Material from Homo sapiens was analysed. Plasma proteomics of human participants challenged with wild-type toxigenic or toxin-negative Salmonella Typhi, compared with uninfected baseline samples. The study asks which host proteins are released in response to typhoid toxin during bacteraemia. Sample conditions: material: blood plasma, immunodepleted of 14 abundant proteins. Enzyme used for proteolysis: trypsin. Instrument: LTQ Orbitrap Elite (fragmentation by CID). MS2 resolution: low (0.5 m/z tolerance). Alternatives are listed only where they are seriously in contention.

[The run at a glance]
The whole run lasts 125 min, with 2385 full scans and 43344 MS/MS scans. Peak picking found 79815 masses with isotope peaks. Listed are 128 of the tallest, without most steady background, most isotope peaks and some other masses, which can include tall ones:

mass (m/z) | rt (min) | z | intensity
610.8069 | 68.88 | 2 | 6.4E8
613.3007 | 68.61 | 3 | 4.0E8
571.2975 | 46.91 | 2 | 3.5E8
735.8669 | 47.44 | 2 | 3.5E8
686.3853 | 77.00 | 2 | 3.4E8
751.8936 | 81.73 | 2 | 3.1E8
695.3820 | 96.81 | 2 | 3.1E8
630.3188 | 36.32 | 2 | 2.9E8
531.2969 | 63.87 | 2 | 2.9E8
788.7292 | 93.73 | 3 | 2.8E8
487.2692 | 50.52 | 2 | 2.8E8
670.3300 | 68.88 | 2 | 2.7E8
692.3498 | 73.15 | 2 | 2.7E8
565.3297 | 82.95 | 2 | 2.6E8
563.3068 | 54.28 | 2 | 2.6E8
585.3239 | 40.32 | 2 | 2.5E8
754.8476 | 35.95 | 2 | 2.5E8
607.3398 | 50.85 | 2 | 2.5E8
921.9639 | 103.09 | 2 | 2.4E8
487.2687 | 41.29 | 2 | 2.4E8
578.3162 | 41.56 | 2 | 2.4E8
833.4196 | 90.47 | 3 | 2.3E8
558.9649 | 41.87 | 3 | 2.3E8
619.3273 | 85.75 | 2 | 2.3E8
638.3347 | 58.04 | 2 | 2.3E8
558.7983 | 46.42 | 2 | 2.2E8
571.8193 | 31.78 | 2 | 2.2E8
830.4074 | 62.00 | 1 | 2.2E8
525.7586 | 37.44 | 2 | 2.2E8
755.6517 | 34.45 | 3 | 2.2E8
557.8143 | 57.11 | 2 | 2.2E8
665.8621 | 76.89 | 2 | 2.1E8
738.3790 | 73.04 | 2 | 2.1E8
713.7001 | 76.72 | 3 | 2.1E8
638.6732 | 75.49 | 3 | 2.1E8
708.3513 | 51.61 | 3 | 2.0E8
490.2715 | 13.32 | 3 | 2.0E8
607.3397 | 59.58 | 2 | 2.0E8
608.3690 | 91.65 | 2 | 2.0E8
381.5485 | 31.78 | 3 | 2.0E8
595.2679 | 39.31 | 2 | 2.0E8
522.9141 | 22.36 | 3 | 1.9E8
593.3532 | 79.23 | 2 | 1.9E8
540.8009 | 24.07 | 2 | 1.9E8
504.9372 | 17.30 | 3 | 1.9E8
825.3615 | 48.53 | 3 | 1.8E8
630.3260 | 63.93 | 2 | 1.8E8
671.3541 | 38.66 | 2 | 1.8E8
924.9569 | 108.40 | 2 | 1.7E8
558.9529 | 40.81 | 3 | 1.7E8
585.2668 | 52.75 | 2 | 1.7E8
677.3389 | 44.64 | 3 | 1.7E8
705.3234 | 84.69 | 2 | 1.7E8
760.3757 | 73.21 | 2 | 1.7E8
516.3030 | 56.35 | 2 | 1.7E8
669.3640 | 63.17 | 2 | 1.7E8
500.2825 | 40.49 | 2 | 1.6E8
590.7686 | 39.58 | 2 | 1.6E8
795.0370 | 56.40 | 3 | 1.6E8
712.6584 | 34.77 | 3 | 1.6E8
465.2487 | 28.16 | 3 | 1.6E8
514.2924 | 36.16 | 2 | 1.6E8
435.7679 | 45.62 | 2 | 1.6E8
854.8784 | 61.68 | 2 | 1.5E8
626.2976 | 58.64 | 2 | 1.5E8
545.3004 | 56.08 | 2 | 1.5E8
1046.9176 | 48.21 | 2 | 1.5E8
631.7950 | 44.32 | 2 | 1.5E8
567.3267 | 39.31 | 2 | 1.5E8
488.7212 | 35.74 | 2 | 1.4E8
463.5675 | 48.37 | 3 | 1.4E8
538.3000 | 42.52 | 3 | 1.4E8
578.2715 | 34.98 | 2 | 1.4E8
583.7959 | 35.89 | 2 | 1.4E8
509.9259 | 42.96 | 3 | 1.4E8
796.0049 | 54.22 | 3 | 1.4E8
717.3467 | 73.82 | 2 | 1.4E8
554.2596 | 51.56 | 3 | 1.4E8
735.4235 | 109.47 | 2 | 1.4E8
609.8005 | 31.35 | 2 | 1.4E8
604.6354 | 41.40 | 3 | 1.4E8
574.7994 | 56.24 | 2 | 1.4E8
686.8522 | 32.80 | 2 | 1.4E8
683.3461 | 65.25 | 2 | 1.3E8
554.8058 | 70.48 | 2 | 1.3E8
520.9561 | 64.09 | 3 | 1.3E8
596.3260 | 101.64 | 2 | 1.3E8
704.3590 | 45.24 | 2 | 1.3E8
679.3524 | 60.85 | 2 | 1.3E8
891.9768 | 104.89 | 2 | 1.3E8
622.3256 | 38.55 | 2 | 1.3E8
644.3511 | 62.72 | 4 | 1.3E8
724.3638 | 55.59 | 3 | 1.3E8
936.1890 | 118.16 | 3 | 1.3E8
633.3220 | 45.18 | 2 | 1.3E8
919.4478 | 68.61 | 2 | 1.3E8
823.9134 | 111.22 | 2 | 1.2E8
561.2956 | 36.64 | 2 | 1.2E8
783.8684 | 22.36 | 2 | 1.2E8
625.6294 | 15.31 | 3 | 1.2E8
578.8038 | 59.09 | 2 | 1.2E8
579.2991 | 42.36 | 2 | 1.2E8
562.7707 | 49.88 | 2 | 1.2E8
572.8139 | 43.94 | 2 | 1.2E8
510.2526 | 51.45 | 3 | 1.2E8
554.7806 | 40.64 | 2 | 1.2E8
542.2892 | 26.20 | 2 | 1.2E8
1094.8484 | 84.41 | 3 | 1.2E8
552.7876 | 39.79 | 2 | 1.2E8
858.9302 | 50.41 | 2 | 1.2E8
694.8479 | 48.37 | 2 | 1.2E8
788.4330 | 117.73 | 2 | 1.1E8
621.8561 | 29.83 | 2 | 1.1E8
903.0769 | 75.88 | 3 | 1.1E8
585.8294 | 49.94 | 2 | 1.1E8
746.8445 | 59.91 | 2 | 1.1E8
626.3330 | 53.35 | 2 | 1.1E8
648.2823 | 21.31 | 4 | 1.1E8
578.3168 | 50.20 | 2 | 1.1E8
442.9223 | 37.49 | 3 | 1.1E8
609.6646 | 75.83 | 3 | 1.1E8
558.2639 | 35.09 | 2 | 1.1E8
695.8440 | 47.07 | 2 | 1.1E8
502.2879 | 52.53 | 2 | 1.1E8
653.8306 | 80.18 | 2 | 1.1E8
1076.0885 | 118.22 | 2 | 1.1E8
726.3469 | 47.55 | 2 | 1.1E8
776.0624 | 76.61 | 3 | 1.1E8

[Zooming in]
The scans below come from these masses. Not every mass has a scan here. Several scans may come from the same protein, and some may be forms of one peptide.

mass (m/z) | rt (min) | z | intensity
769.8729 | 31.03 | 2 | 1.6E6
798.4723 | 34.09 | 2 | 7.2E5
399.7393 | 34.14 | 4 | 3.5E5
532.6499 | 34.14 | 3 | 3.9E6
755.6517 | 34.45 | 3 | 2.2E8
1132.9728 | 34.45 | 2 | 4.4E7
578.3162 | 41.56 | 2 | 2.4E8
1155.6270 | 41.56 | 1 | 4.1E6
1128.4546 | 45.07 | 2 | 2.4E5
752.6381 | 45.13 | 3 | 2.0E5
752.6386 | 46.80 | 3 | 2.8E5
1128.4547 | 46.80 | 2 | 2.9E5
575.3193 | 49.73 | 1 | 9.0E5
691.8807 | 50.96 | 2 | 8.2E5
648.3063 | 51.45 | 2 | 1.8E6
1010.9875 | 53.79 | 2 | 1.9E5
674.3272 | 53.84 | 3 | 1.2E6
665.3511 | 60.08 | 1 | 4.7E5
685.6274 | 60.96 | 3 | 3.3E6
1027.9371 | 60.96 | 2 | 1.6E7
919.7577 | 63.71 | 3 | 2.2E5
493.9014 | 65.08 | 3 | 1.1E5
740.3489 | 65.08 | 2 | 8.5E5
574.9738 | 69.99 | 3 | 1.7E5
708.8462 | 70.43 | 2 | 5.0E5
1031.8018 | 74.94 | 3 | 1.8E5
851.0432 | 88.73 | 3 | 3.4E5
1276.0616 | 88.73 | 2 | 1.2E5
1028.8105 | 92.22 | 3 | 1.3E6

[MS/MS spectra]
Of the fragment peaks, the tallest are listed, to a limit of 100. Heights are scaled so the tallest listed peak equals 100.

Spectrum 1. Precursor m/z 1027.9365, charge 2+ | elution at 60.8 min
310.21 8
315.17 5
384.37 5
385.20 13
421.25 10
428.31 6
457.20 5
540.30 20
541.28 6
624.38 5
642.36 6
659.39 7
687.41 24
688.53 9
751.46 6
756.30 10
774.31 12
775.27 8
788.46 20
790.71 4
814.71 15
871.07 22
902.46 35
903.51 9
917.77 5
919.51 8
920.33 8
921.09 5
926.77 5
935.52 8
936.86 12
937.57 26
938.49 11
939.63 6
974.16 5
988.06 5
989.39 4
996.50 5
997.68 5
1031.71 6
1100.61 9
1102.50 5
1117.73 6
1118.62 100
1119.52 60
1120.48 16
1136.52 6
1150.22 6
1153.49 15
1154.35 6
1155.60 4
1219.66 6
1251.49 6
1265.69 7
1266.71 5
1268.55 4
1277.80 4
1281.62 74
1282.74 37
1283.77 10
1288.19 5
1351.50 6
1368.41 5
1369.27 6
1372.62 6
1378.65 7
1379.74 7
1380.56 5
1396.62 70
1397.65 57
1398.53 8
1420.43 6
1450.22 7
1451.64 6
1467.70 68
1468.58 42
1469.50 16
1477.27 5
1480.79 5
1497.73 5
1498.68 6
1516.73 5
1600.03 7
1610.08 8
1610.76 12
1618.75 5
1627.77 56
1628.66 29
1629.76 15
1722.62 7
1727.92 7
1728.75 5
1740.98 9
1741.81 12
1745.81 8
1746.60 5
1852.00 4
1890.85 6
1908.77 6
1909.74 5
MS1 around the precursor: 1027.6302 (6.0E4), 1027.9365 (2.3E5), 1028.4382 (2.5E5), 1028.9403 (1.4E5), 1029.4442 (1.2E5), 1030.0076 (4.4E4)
Peptide candidates:
1) GQELC(cam)ADYSENTFTEYK (near certain, 99%)
Fragment matches: 310.21 y2 | 540.30 y4 | 687.41 y5 | 788.46 y6 | 902.46 y7 | 1118.62 y9 | 1281.62 y10 | 1396.62 y11 | 1467.70 y12 | 1627.77 y13 | 814.71 y13^2+ | 1740.98 y14 | 871.07 y14^2+ | 935.52 y15^2+ | 315.17 b3 | 428.31 b4 | 659.39 b6 | 774.31 b7 | 937.57 b8 | 1153.49 b10 | 1745.81 b15 | 1908.77 b16 | 421.25 y3-18 | 1100.61 y9-18 | 1378.65 y11-18 | 1610.76 y13-17 | 642.36 b6-17 | 756.30 b7-18 | 919.51 b8-18 | 1136.52 b10-17 | 1351.50 b12-17 | 1497.73 b13-18 | 1498.68 b13-17 | 1890.85 b16-18 | 996.50 a9 | 541.28 y4 13C | 688.53 y5 13C | 903.51 y7 13C | 938.49 b8 13C | 1119.52 y9 13C | 1154.35 b10 13C | 1282.74 y10 13C | 1379.74 y11-18 13C | 1397.65 y11 13C | 1468.58 y12 13C | 1628.66 y13 13C | 1741.81 y14 13C | 1909.74 b16 13C

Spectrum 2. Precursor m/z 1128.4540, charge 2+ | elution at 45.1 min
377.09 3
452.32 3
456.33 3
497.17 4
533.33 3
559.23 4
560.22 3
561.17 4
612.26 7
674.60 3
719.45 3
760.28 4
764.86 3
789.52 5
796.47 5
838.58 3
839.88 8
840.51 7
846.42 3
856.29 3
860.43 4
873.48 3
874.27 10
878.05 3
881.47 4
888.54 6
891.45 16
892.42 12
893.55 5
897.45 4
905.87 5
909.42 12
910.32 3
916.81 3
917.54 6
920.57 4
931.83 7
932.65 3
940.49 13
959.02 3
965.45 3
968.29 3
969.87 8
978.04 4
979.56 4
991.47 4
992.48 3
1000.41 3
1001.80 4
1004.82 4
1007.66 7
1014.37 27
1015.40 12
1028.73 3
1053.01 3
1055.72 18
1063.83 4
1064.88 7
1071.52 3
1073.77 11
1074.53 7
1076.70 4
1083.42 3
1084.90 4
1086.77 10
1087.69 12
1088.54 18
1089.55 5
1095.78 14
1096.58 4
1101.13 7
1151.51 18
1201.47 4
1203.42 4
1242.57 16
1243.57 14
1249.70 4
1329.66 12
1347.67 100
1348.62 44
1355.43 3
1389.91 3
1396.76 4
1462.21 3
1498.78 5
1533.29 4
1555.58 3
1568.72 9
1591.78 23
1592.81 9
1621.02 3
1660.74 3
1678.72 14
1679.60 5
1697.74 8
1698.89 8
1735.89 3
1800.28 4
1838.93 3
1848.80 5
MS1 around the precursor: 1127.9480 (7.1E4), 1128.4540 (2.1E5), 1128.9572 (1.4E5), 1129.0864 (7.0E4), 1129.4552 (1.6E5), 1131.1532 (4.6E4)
Peptide candidates:
1) SC(cam)ESNSPFPVHPGTAEC(triox)C(cam)TK (very likely, 85%)
Fragment matches: 559.23 y4 | 860.43 y7 | 1014.37 y9 | 1151.51 y10 | 1347.67 y12 | 1591.78 y14 | 796.47 y14^2+ | 1678.72 y15 | 839.88 y15^2+ | 940.49 y17^2+ | 377.09 b3 | 909.42 b8 | 1242.57 b11 | 1396.76 b13 | 1568.72 b15 | 1697.74 b16 | 1848.80 b17 | 1055.72 b19^2+ | 1329.66 y12-18 | 1660.74 y15-18 | 561.17 b5-17 | 891.45 b8-18 | 1088.54 b10-17 | 881.47 a8 | 910.32 b8 13C | 1015.40 y9 13C | 1089.55 b10-17 13C | 1243.57 b11 13C | 1348.62 y12 13C | 1592.81 y14 13C | 1679.60 y15 13C | 1698.89 b16 13C

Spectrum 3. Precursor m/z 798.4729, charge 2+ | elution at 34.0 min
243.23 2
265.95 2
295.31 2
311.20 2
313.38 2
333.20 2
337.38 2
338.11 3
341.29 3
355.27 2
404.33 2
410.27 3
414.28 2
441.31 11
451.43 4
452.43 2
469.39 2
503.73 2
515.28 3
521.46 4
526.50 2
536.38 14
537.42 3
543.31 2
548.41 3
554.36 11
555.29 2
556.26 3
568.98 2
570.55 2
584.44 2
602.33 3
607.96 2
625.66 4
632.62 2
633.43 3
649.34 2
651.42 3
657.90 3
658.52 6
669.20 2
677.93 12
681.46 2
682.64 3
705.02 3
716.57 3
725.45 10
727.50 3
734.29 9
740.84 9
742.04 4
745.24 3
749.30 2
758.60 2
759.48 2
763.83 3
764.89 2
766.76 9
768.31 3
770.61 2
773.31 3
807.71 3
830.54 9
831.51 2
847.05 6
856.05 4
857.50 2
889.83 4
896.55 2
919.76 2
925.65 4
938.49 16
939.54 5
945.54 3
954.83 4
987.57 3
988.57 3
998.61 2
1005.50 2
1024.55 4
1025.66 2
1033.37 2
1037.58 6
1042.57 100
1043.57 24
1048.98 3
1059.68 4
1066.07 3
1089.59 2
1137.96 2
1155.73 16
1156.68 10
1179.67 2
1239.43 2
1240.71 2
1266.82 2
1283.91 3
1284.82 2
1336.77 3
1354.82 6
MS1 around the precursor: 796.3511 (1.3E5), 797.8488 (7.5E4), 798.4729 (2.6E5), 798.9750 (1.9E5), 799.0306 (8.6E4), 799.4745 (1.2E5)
Peptide candidates:
1) LKAKLPDATPTELAK (near certain, 99%)
Fragment matches: 658.52 y6 | 830.54 y8 | 945.54 y9 | 1042.57 y10 | 1155.73 y11 | 1283.91 y12 | 1354.82 y13 | 677.93 y13^2+ | 441.31 b4 | 554.36 b5 | 651.42 b6 | 766.76 b7 | 938.49 b9 | 725.45 b14^2+ | 1024.55 y10-18 | 1266.82 y12-17 | 1336.77 y13-18 | 295.31 b3-18 | 536.38 b5-18 | 526.50 a5 | 555.29 b5 13C | 831.51 y8 13C | 939.54 b9 13C | 1043.57 y10 13C | 1156.68 y11 13C | 1284.82 y12 13C

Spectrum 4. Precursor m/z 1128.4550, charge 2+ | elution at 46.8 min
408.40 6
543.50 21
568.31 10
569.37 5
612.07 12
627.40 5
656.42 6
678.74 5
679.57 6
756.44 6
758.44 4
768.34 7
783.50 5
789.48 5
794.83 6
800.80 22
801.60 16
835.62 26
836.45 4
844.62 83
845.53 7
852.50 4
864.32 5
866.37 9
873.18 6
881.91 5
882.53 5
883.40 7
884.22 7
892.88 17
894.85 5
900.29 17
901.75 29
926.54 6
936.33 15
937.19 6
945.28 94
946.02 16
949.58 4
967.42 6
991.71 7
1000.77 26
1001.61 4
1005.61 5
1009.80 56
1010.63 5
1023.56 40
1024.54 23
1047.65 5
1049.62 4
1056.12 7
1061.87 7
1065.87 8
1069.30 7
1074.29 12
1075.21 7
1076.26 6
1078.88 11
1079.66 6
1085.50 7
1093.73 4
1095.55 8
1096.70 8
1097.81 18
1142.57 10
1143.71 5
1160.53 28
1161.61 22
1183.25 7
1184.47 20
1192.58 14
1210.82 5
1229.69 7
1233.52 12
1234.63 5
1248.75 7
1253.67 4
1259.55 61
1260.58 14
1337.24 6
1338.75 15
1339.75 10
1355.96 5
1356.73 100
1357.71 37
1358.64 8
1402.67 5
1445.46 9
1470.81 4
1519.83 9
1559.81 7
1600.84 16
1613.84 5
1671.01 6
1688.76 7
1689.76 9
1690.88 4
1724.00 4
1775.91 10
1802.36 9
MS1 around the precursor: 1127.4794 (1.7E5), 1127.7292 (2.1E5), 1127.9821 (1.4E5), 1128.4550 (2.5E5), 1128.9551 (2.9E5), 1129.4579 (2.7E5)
Peptide candidates:
1) SC(triox)ESNSPFPVHPGTAEC(cam)C(cam)TK (very likely, 85%)
Fragment matches: 408.40 y3 | 568.31 y4 | 768.34 y6 | 926.54 y8 | 1023.56 y9 | 1160.53 y10 | 1259.55 y11 | 1356.73 y12 | 1600.84 y14 | 800.80 y14^2+ | 844.62 y15^2+ | 901.75 y16^2+ | 945.28 y17^2+ | 1009.80 y18^2+ | 656.42 b6 | 900.29 b8 | 1096.70 b10 | 1233.52 b11 | 1559.81 b15 | 1688.76 b16 | 852.50 y7-17 | 1142.57 y10-18 | 1338.75 y12-18 | 835.62 y15-18^2+ | 882.53 b8-18 | 883.40 b8-17 | 1470.81 b14-18 | 1024.54 y9 13C | 1143.71 y10-18 13C | 1161.61 y10 13C | 1234.63 b11 13C | 1260.58 y11 13C | 1339.75 y12-18 13C | 1357.71 y12 13C | 1689.76 b16 13C

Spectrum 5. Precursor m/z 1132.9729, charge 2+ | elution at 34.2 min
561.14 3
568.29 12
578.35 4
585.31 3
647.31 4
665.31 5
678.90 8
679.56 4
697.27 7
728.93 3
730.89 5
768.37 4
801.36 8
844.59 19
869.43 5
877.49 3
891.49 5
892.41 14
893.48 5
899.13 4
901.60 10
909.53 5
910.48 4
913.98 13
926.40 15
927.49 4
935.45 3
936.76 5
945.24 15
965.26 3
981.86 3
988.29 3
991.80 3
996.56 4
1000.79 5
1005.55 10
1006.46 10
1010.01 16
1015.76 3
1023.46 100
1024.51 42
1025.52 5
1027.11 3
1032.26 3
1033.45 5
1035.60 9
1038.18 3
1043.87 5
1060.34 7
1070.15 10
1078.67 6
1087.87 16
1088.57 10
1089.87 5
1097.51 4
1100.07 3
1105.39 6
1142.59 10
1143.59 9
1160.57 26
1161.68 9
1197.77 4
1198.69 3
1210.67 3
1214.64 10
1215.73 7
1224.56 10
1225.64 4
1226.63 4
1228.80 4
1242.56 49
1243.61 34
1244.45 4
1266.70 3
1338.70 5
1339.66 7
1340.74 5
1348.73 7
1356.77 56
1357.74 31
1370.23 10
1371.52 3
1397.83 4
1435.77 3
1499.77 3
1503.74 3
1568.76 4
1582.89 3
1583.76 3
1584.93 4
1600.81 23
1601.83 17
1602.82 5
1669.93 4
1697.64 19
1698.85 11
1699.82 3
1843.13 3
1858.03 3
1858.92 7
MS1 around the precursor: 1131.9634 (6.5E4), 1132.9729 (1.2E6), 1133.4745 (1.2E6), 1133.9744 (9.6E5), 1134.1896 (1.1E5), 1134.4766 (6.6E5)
Against scan 4, this peptide measures about 9.04 Da heavier. Recurring here: that scan's y8, y9, y10, y12, y14, y15^2+, y16^2+ and y17^2+. Shifted by that mass: scan 4's b6 to 665.31, b11 to 1242.56, b15 to 1568.76, b16 to 1697.64.
Peptide candidates:
1) SC(cam)ESNSPFPVHPGTAEC(cam)C(cam)TK (near certain, 99%)
Fragment matches: 568.29 y4 | 697.27 y5 | 768.37 y6 | 869.43 y7 | 926.40 y8 | 1023.46 y9 | 1160.57 y10 | 1356.77 y12 | 678.90 y12^2+ | 1503.74 y13 | 1600.81 y14 | 801.36 y14^2+ | 844.59 y15^2+ | 901.60 y16^2+ | 945.24 y17^2+ | 578.35 b5 | 665.31 b6 | 1006.46 b9 | 1242.56 b11 | 1568.76 b15 | 1697.64 b16 | 1005.55 y9-18 | 1142.59 y10-18 | 1338.70 y12-18 | 561.14 b5-17 | 647.31 b6-18 | 891.49 b8-18 | 892.41 b8-17 | 1088.57 b10-17 | 1224.56 b11-18 | 893.48 b8-17 13C | 927.49 y8 13C | 1024.51 y9 13C | 1143.59 y10-18 13C | 1161.68 y10 13C | 1243.61 b11 13C | 1357.74 y12 13C | 1601.83 y14 13C

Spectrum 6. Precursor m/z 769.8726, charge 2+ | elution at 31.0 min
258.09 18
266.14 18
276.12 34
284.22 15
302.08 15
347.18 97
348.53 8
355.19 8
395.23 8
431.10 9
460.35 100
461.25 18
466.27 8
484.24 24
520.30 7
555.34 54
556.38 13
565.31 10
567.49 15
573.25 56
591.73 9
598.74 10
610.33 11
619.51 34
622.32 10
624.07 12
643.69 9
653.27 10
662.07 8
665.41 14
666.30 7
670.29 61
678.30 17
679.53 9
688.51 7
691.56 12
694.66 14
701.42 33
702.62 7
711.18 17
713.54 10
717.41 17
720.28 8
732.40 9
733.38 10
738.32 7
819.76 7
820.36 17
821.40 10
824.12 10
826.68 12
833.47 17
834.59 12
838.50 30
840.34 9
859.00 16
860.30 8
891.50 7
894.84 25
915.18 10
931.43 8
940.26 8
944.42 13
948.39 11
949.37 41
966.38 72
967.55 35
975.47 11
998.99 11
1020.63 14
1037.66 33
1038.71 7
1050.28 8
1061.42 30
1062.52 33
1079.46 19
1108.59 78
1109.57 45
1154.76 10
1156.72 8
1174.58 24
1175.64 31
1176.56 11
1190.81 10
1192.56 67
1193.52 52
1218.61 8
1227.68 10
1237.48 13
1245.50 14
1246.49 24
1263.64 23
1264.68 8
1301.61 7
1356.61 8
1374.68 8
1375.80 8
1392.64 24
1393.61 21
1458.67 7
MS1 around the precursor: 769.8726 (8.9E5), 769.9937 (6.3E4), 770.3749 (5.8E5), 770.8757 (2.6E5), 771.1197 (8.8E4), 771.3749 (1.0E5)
Peptide candidates:
1) EATEAAKC(triox)NLLAEK (toss-up, 60%)
Fragment matches: 276.12 y2 | 347.18 y3 | 460.35 y4 | 838.50 y7 | 1037.66 y9 | 1108.59 y10 | 1237.48 y11 | 619.51 y11^2+ | 302.08 b3 | 431.10 b4 | 573.25 b6 | 701.42 b7 | 1079.46 b10 | 1192.56 b11 | 1263.64 b12 | 1392.64 b13 | 820.36 y7-18 | 284.22 b3-18 | 484.24 b5-18 | 948.39 b9-18 | 949.37 b9-17 | 1061.42 b10-18 | 1174.58 b11-18 | 1245.50 b12-18 | 1246.49 b12-17 | 1374.68 b13-18 | 966.38 b9 or y8 | 461.25 y4 13C | 702.62 b7 13C | 1038.71 y9 13C | 1109.57 y10 13C | 1193.52 b11 13C | 1264.68 b12 13C | 1375.80 b13-18 13C | 1393.61 b13 13C

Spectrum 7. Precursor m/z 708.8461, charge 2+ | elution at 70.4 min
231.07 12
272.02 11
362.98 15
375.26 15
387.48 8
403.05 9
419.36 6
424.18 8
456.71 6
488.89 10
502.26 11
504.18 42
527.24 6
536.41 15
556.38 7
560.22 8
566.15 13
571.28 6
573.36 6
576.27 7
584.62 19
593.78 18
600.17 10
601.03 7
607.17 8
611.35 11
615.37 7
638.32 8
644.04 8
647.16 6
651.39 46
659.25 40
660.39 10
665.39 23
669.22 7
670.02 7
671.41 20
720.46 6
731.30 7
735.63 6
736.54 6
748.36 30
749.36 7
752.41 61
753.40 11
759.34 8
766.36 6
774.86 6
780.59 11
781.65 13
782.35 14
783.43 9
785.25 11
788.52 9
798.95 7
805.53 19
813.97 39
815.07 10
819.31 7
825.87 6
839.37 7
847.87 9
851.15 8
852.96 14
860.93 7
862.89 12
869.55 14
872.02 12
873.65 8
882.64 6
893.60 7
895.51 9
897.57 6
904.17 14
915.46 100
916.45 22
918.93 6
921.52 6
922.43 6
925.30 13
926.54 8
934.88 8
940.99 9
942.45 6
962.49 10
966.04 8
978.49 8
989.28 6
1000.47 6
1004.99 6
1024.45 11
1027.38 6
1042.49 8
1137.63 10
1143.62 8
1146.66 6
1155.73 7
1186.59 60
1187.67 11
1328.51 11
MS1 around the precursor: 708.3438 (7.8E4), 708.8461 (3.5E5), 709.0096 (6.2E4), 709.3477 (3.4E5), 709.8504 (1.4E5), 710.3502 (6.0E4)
Peptide candidates:
1) VMDK(fo)YTFELSR (very likely, 90%)
Fragment matches: 375.26 y3 | 504.18 y4 | 651.39 y5 | 752.41 y6 | 915.46 y7 | 536.41 y8^2+ | 1186.59 y9 | 593.78 y9^2+ | 659.25 y10^2+ | 231.07 b2 | 502.26 b4 | 665.39 b5 | 766.36 b6 | 1042.49 b8 | 748.36 b6-18 | 895.51 b7-18 | 1024.45 b8-18 | 1137.63 b9-18 | 753.40 y6 13C | 916.45 y7 13C | 1187.67 y9 13C

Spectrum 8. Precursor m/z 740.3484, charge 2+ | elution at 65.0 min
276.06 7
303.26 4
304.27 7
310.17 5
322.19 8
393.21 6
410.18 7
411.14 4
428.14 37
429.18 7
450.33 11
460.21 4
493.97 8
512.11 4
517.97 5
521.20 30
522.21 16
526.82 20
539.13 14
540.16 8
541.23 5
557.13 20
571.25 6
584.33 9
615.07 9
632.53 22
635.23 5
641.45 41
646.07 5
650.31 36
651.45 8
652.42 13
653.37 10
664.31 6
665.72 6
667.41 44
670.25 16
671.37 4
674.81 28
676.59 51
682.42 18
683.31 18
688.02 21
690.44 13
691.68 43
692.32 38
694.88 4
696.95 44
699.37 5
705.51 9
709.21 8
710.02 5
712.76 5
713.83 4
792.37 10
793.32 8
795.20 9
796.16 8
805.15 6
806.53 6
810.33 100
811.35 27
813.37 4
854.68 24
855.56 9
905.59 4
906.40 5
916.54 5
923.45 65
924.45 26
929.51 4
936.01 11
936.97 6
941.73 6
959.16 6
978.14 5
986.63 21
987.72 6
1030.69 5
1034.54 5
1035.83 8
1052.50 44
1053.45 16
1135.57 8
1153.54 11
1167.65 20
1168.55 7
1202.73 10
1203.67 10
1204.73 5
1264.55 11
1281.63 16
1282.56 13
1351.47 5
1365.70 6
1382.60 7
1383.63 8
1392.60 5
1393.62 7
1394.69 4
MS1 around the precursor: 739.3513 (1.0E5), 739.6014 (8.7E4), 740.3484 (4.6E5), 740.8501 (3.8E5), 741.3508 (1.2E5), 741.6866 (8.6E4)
Peptide candidates:
1) PTNDEIC(cam)EAFRK (near certain, 99%)
Fragment matches: 303.26 y2 | 450.33 y3 | 521.20 y4 | 650.31 y5 | 810.33 y6 | 923.45 y7 | 1052.50 y8 | 526.82 y8^2+ | 584.33 y9^2+ | 1281.63 y10 | 641.45 y10^2+ | 1382.60 y11 | 691.68 y11^2+ | 428.14 b4 | 557.13 b5 | 670.25 b6 | 667.41 b11^2+ | 792.37 y6-18 | 906.40 y7-17 | 1034.54 y8-18 | 1264.55 y10-17 | 410.18 b4-18 | 539.13 b5-18 | 429.18 b4 13C | 651.45 y5 13C | 671.37 b6 13C | 811.35 y6 13C | 924.45 y7 13C | 1053.45 y8 13C | 1282.56 y10 13C | 1383.63 y11 13C

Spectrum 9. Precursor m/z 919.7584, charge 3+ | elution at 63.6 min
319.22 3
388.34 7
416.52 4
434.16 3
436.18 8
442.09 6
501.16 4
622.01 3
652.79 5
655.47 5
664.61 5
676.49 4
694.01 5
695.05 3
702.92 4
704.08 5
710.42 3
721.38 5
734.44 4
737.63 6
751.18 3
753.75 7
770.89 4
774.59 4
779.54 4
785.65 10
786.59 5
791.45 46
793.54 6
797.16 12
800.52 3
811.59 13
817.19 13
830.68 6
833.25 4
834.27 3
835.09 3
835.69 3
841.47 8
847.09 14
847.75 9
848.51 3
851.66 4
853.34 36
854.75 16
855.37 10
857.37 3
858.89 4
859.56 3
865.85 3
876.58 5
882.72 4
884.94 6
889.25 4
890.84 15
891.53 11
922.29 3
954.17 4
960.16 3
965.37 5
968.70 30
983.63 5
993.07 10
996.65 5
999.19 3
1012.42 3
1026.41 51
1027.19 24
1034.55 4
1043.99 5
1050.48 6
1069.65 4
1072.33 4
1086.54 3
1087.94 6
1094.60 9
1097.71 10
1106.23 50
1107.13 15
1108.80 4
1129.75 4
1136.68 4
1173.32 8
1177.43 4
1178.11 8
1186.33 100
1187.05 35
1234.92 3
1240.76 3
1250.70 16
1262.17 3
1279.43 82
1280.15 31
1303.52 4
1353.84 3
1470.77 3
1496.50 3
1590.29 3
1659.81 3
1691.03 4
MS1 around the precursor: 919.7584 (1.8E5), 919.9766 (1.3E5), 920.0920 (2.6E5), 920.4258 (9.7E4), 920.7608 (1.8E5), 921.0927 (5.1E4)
Peptide candidates:
1) SLGEC(cam)C(cam)DVEDSTTC(cam)FNAK(fo)GPLLKK (very likely, 90%)
Fragment matches: 388.34 y3 | 655.47 y6 | 811.59 y7 | 882.72 y8 | 996.65 y9 | 702.92 y12^2+ | 797.16 y14^2+ | 854.75 y15^2+ | 968.70 y17^2+ | 1026.41 y18^2+ | 1106.23 y19^2+ | 1186.33 y20^2+ | 791.45 y20^3+ | 1250.70 y21^2+ | 1279.43 y22^2+ | 853.34 y22^3+ | 890.84 y23^3+ | 1050.48 b9 | 793.54 y7-18 | 847.09 y22-18^3+

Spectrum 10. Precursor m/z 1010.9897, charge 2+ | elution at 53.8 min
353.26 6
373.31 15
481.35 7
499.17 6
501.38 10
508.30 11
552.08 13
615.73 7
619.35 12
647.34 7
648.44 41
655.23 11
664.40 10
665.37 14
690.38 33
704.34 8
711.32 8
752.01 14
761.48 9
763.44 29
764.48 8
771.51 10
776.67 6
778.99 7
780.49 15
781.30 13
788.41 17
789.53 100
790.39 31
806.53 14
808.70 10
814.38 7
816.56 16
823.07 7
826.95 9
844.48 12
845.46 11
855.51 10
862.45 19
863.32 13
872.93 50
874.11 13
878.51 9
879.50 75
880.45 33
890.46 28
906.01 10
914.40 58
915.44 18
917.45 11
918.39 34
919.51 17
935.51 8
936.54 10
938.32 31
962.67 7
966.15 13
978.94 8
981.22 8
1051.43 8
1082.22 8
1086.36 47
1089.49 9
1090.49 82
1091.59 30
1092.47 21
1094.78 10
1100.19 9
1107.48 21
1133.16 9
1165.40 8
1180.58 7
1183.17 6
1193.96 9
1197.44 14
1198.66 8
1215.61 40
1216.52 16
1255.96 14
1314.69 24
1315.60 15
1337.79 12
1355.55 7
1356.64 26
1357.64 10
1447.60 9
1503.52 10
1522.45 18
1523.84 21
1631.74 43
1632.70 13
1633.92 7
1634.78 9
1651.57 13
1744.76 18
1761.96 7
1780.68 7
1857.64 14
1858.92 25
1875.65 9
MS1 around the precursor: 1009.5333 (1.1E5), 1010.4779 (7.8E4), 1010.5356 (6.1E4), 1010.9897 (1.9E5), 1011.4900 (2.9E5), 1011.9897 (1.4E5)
Peptide candidates:
1) QLKEHAVEGDC(triox)DFQLLK (very likely, 90%)
Fragment matches: 373.31 y3 | 501.38 y4 | 648.44 y5 | 763.44 y6 | 914.40 y7 | 1086.36 y9 | 1215.61 y10 | 1314.69 y11 | 1522.45 y13 | 1651.57 y14 | 890.46 y15^2+ | 499.17 b4 | 806.53 b7 | 935.51 b8 | 1107.48 b10 | 1197.44 y10-18 | 1634.78 y14-17 | 353.26 b3-17 | 481.35 b4-18 | 619.35 b5-17 | 690.38 b6-17 | 788.41 b7-18 | 789.53 b7-17 | 917.45 b8-18 | 918.39 b8-17 | 1089.49 b10-18 | 1090.49 b10-17 | 1355.55 b12-18 | 1356.64 b12-17 | 1503.52 b13-17 | 1631.74 b14-17 | 1744.76 b15-17 | 938.32 b16^2+ or y16-18^2+ | 764.48 y6 13C | 790.39 b7-17 13C | 915.44 y7 13C | 919.51 b8-17 13C | 1091.59 b10-17 13C | 1216.52 y10 13C | 1315.60 y11 13C | 1357.64 b12-17 13C | 1632.70 b14-17 13C

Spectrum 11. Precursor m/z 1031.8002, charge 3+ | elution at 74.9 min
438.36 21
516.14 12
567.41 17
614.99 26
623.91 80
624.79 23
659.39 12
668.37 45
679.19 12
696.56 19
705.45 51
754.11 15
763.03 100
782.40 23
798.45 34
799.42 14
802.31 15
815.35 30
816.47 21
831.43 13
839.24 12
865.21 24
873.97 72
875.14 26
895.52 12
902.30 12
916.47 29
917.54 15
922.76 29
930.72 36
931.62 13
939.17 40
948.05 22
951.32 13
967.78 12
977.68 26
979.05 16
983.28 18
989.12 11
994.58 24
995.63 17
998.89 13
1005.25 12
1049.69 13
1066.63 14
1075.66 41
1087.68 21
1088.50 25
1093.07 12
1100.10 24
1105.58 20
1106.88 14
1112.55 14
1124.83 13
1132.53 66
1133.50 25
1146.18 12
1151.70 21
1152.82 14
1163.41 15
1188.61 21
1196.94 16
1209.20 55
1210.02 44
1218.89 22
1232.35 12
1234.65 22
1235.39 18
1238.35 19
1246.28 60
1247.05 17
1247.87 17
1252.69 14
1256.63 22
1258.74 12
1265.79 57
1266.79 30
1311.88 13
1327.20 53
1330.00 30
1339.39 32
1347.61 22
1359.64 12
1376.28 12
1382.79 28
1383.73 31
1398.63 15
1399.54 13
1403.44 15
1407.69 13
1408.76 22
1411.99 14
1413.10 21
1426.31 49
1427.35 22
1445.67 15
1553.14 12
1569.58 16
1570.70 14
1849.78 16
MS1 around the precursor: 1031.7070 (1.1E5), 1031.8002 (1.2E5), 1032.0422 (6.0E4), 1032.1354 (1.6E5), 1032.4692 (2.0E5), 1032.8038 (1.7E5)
Peptide candidates:
1) ELSSFIDKGQELC(triox)ADYSENTFTEYKK (very likely, 90%)
Fragment matches: 438.36 y3 | 567.41 y4 | 668.37 y5 | 815.35 y6 | 916.47 y7 | 1246.28 y10 | 623.91 y10^2+ | 705.45 y11^2+ | 763.03 y12^2+ | 798.45 y13^2+ | 873.97 y14^2+ | 930.72 y15^2+ | 1087.68 y18^2+ | 1151.70 y19^2+ | 1209.20 y20^2+ | 1265.79 y21^2+ | 1339.39 y22^2+ | 1382.79 y23^2+ | 1426.31 y24^2+ | 951.32 y24^3+ | 1105.58 b10 | 1234.65 b11 | 1347.61 b12 | 1569.58 b14 | 967.78 b17^2+ | 659.39 b6-18 | 1088.50 b10-17 | 917.54 y7 13C | 1570.70 b14 13C

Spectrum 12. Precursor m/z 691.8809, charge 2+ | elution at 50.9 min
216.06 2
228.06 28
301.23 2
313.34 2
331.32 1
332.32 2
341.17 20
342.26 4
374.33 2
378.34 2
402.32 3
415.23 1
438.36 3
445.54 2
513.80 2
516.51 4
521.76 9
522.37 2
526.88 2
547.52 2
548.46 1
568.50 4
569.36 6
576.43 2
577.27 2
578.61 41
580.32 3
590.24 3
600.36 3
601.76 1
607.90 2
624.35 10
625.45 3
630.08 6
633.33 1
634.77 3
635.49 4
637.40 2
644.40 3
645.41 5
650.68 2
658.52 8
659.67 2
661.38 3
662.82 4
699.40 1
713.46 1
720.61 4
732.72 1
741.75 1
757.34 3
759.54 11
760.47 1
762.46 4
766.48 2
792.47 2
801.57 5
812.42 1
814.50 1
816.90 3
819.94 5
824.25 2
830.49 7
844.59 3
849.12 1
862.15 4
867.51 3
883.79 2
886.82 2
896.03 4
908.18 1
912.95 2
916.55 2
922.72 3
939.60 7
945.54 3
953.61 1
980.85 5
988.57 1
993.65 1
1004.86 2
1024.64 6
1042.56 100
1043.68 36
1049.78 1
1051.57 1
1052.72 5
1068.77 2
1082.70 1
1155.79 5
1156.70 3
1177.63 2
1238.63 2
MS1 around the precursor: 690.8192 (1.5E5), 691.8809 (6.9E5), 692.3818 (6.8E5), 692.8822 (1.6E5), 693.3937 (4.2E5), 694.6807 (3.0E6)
Compared with scan 3, this peptide measures about 213.18 Da lighter. Recurring here: scan 3's y6, y8, y9, y10 and y11. Moved by the same mass: scan 3's b4 to 228.06 (b2 here), b5 to 341.17 (b3 here), b6 to 438.36 (b4 here).
Peptide candidates:
1) (fo)-AKLPDATPTELAK (likely, 80%)
2) AK(fo)LPDATPTELAK (long shot, 10%)
The doubt is over which residue is modified.
Fragment matches, taking the likeliest candidate: 658.52 y6 | 759.54 y7 | 830.49 y8 | 945.54 y9 | 1042.56 y10 | 521.76 y10^2+ | 1155.79 y11 | 578.61 y11^2+ | 228.06 b2 | 341.17 b3 | 438.36 b4 | 624.35 b6 | 1052.72 b10 | 625.45 b6 13C | 659.67 y6 13C | 760.47 y7 13C | 1043.68 y10 13C | 1156.70 y11 13C

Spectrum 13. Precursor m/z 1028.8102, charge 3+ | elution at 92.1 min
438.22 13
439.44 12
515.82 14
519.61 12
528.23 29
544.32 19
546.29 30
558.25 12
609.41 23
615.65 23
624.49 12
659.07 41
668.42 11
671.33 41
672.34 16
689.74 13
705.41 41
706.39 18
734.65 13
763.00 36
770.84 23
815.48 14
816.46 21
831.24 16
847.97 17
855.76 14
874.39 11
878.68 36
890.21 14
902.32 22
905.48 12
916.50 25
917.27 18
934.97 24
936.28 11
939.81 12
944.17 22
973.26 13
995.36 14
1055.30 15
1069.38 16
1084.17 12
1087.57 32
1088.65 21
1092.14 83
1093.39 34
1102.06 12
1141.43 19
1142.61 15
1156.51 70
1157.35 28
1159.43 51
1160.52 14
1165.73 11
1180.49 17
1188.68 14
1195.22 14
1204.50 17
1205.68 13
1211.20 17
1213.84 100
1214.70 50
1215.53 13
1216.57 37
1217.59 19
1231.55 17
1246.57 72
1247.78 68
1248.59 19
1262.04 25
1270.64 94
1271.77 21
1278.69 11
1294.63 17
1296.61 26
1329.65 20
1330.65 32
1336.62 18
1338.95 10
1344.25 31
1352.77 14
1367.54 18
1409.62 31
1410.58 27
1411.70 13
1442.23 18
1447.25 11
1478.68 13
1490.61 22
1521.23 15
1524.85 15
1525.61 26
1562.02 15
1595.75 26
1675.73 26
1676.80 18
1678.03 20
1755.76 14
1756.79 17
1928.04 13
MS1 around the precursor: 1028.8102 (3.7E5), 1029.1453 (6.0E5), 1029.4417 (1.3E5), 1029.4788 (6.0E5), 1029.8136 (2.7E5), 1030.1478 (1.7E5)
Peptide candidates:
1) ELSS(-h2o)FIDKGQELC(cam)ADYSENTFTEYKK (long shot, 25%)
2) ELS(-h2o)SFIDKGQELC(cam)ADYSENTFTEYKK (long shot, 25%)
3) ELSSFID(-h2o)KGQELC(cam)ADYSENTFTEYKK (long shot, 25%)
4) E(-h2o)LSSFIDKGQELC(cam)ADYSENTFTEYKK (long shot, 10%)
The doubt is over which residue is modified.
Fragment matches, taking the likeliest candidate: 438.22 y3 | 668.42 y5 | 815.48 y6 | 916.50 y7 | 515.82 y8^2+ | 1159.43 y9 | 1246.57 y10 | 1409.62 y11 | 705.41 y11^2+ | 763.00 y12^2+ | 1595.75 y13 | 1755.76 y14 | 878.68 y14^2+ | 934.97 y15^2+ | 1092.14 y18^2+ | 1156.51 y19^2+ | 1213.84 y20^2+ | 1478.68 y25^2+ | 546.29 b5 | 1087.57 b10 | 544.32 b10^2+ | 1216.57 b11 | 1329.65 b12 | 1675.73 b15 | 528.23 b5-18 | 1088.65 b10 13C | 1160.52 y9 13C | 1217.59 b11 13C | 1410.58 y11 13C | 1676.80 b15 13C | 1756.79 y14 13C

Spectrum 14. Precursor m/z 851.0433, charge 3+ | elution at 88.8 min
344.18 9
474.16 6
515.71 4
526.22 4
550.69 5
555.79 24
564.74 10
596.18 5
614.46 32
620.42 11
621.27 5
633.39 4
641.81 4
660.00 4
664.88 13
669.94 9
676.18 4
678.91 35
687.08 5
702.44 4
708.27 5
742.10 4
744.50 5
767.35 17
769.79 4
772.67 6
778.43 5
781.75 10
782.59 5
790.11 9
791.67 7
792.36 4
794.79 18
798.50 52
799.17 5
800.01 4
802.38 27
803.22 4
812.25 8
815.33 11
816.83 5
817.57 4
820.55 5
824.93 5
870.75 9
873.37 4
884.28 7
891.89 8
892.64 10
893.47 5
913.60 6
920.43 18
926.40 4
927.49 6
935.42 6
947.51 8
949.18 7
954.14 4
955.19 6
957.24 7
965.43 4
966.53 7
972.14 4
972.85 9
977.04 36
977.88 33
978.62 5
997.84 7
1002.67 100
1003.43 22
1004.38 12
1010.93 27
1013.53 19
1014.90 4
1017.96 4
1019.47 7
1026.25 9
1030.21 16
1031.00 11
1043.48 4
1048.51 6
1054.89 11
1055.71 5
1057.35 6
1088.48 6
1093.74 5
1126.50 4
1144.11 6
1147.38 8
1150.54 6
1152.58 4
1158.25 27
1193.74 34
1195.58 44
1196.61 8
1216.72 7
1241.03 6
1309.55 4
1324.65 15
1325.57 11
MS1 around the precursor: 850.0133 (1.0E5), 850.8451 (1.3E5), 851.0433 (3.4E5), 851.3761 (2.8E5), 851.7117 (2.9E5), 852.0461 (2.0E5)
Peptide candidates:
1) HQPQEFPTYVEPTNDEIC(cam)EAF (near certain, 99%)
Fragment matches: 526.22 y4 | 1195.58 y10 | 1324.65 y11 | 620.42 b5 | 767.35 b6 | 965.43 b8 | 564.74 b9^2+ | 614.46 b10^2+ | 678.91 b11^2+ | 892.64 b15^2+ | 1013.53 b17^2+ | 1093.74 b18^2+ | 1158.25 b19^2+ | 1193.74 b20^2+ | 947.51 b8-18 | 669.94 b11-18^2+ | 1196.61 y10 13C | 1325.57 y11 13C

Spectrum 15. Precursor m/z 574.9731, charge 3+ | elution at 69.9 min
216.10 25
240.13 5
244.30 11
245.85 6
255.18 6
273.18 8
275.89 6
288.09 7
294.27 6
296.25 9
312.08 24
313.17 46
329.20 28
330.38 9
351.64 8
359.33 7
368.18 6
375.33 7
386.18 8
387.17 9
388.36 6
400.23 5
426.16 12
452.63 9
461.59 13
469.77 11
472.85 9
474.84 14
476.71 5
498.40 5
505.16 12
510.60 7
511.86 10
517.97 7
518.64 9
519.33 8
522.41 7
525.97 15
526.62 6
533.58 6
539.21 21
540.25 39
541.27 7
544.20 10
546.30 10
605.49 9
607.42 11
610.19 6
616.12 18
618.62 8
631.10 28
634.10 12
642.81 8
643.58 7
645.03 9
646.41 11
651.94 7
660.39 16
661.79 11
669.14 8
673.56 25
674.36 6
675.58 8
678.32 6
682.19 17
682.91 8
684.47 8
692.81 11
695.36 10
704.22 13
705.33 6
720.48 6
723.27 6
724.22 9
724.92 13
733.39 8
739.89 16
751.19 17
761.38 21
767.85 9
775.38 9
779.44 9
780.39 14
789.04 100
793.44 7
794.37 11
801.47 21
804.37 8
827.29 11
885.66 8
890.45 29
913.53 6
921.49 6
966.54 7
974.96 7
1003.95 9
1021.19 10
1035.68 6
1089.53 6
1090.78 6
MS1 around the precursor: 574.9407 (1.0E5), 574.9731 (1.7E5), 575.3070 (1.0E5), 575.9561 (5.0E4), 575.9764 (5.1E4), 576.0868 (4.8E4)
Peptide candidates:
1) (fo)-KFPSGTFEQVSQLVK (toss-up, 50%)
2) KFPS(fo)GTFEQVSQLVK (long shot, 10%)
3) K(fo)FPSGTFEQVSQLVK (long shot, 10%)
4) KFPSGT(fo)FEQVSQLVK (long shot, 5%)
The doubt is over which residue is modified.
Fragment matches, taking the likeliest candidate: 359.33 y3 | 673.56 y6 | 801.47 y7 | 539.21 y9^2+ | 661.79 y12^2+ | 273.18 b5^2+ | 646.41 b6 | 793.44 b7 | 525.97 b9^2+ | 682.91 b12^2+ | 789.04 b14^2+ | 618.62 y11^2+ or b11^2+ | 674.36 y6 13C

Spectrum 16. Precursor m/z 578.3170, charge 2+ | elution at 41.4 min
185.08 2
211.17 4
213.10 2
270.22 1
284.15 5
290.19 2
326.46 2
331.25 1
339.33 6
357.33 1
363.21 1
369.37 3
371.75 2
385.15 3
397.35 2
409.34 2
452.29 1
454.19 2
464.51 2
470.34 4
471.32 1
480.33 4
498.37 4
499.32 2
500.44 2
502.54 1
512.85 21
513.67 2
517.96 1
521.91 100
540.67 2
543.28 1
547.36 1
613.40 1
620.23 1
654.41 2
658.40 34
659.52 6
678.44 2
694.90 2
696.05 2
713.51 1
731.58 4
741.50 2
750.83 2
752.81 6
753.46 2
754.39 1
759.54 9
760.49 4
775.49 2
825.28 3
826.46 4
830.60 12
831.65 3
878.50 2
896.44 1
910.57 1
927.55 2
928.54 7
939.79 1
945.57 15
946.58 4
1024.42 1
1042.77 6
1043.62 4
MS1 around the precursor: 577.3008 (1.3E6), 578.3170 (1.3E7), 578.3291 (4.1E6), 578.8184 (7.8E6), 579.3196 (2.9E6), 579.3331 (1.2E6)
Against scan 3, the neutral mass is about 440.31 Da lighter. Recurring here: scan 3's y6, y8, y9 and y10. Shifted by that mass: that scan's b6 to 211.17 (b2 here), b9 to 498.37 (b5 here).
Peptide candidates:
1) LPDATPTELAK (near certain, 99%)
Fragment matches: 658.40 y6 | 759.54 y7 | 830.60 y8 | 945.57 y9 | 1042.77 y10 | 521.91 y10^2+ | 211.17 b2 | 498.37 b5 | 928.54 y9-17 | 512.85 y10-18^2+ | 480.33 b5-18 | 369.37 a4 | 470.34 a5 | 499.32 b5 13C | 659.52 y6 13C | 760.49 y7 13C | 831.65 y8 13C | 946.58 y9 13C | 1043.62 y10 13C

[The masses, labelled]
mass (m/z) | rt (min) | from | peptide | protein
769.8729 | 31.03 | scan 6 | EATEAAKC(triox)NLLAEK (uncertain) | AHSG, if the peptide is right
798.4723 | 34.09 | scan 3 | LKAKLPDATPTELAK | GC
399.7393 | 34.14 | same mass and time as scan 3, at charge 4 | LKAKLPDATPTELAK | GC
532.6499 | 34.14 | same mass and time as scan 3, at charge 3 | LKAKLPDATPTELAK | GC
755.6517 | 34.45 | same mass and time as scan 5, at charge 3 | SC(cam)ESNSPFPVHPGTAEC(cam)C(cam)TK | GC
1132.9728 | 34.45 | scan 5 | SC(cam)ESNSPFPVHPGTAEC(cam)C(cam)TK | GC
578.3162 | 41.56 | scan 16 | LPDATPTELAK | GC
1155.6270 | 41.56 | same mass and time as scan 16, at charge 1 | LPDATPTELAK | GC
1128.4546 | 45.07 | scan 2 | SC(cam)ESNSPFPVHPGTAEC(triox)C(cam)TK | GC
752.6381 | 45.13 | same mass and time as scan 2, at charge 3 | SC(cam)ESNSPFPVHPGTAEC(triox)C(cam)TK | GC
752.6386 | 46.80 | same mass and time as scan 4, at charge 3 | SC(triox)ESNSPFPVHPGTAEC(cam)C(cam)TK | GC
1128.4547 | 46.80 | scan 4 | SC(triox)ESNSPFPVHPGTAEC(cam)C(cam)TK | GC
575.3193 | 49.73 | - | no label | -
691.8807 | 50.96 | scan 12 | (fo)-AKLPDATPTELAK (site uncertain) | GC
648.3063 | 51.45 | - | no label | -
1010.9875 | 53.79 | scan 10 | QLKEHAVEGDC(triox)DFQLLK | AHSG
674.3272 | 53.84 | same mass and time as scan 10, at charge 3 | QLKEHAVEGDC(triox)DFQLLK | AHSG
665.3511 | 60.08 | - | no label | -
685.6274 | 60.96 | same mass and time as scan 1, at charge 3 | GQELC(cam)ADYSENTFTEYK | GC
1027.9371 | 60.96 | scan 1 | GQELC(cam)ADYSENTFTEYK | GC
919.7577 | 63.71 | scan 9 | SLGEC(cam)C(cam)DVEDSTTC(cam)FNAK(fo)GPLLKK | GC
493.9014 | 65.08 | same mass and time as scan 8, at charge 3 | PTNDEIC(cam)EAFRK | GC
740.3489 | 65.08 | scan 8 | PTNDEIC(cam)EAFRK | GC
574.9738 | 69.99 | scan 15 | (fo)-KFPSGTFEQVSQLVK (uncertain) | GC, if the peptide is right
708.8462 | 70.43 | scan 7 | VMDK(fo)YTFELSR | GC
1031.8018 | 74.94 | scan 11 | ELSSFIDKGQELC(triox)ADYSENTFTEYKK | GC
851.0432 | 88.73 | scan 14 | HQPQEFPTYVEPTNDEIC(cam)EAF | GC
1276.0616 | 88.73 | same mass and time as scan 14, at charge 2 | HQPQEFPTYVEPTNDEIC(cam)EAF | GC
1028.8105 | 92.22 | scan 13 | ELSS(-h2o)FIDKGQELC(cam)ADYSENTFTEYKK (site uncertain) | GC

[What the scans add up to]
- Scans 1, 2, 3, 4, 5, 7, 8, 9, 11, 12, 13, 14 and 16: 10 peptides of Vitamin D-binding protein (GC, P02774). These scans cover residues 95-114, 128-150, 342-352, 371-420 and 426-440 of its 474 residues. Scan 15 may belong here too.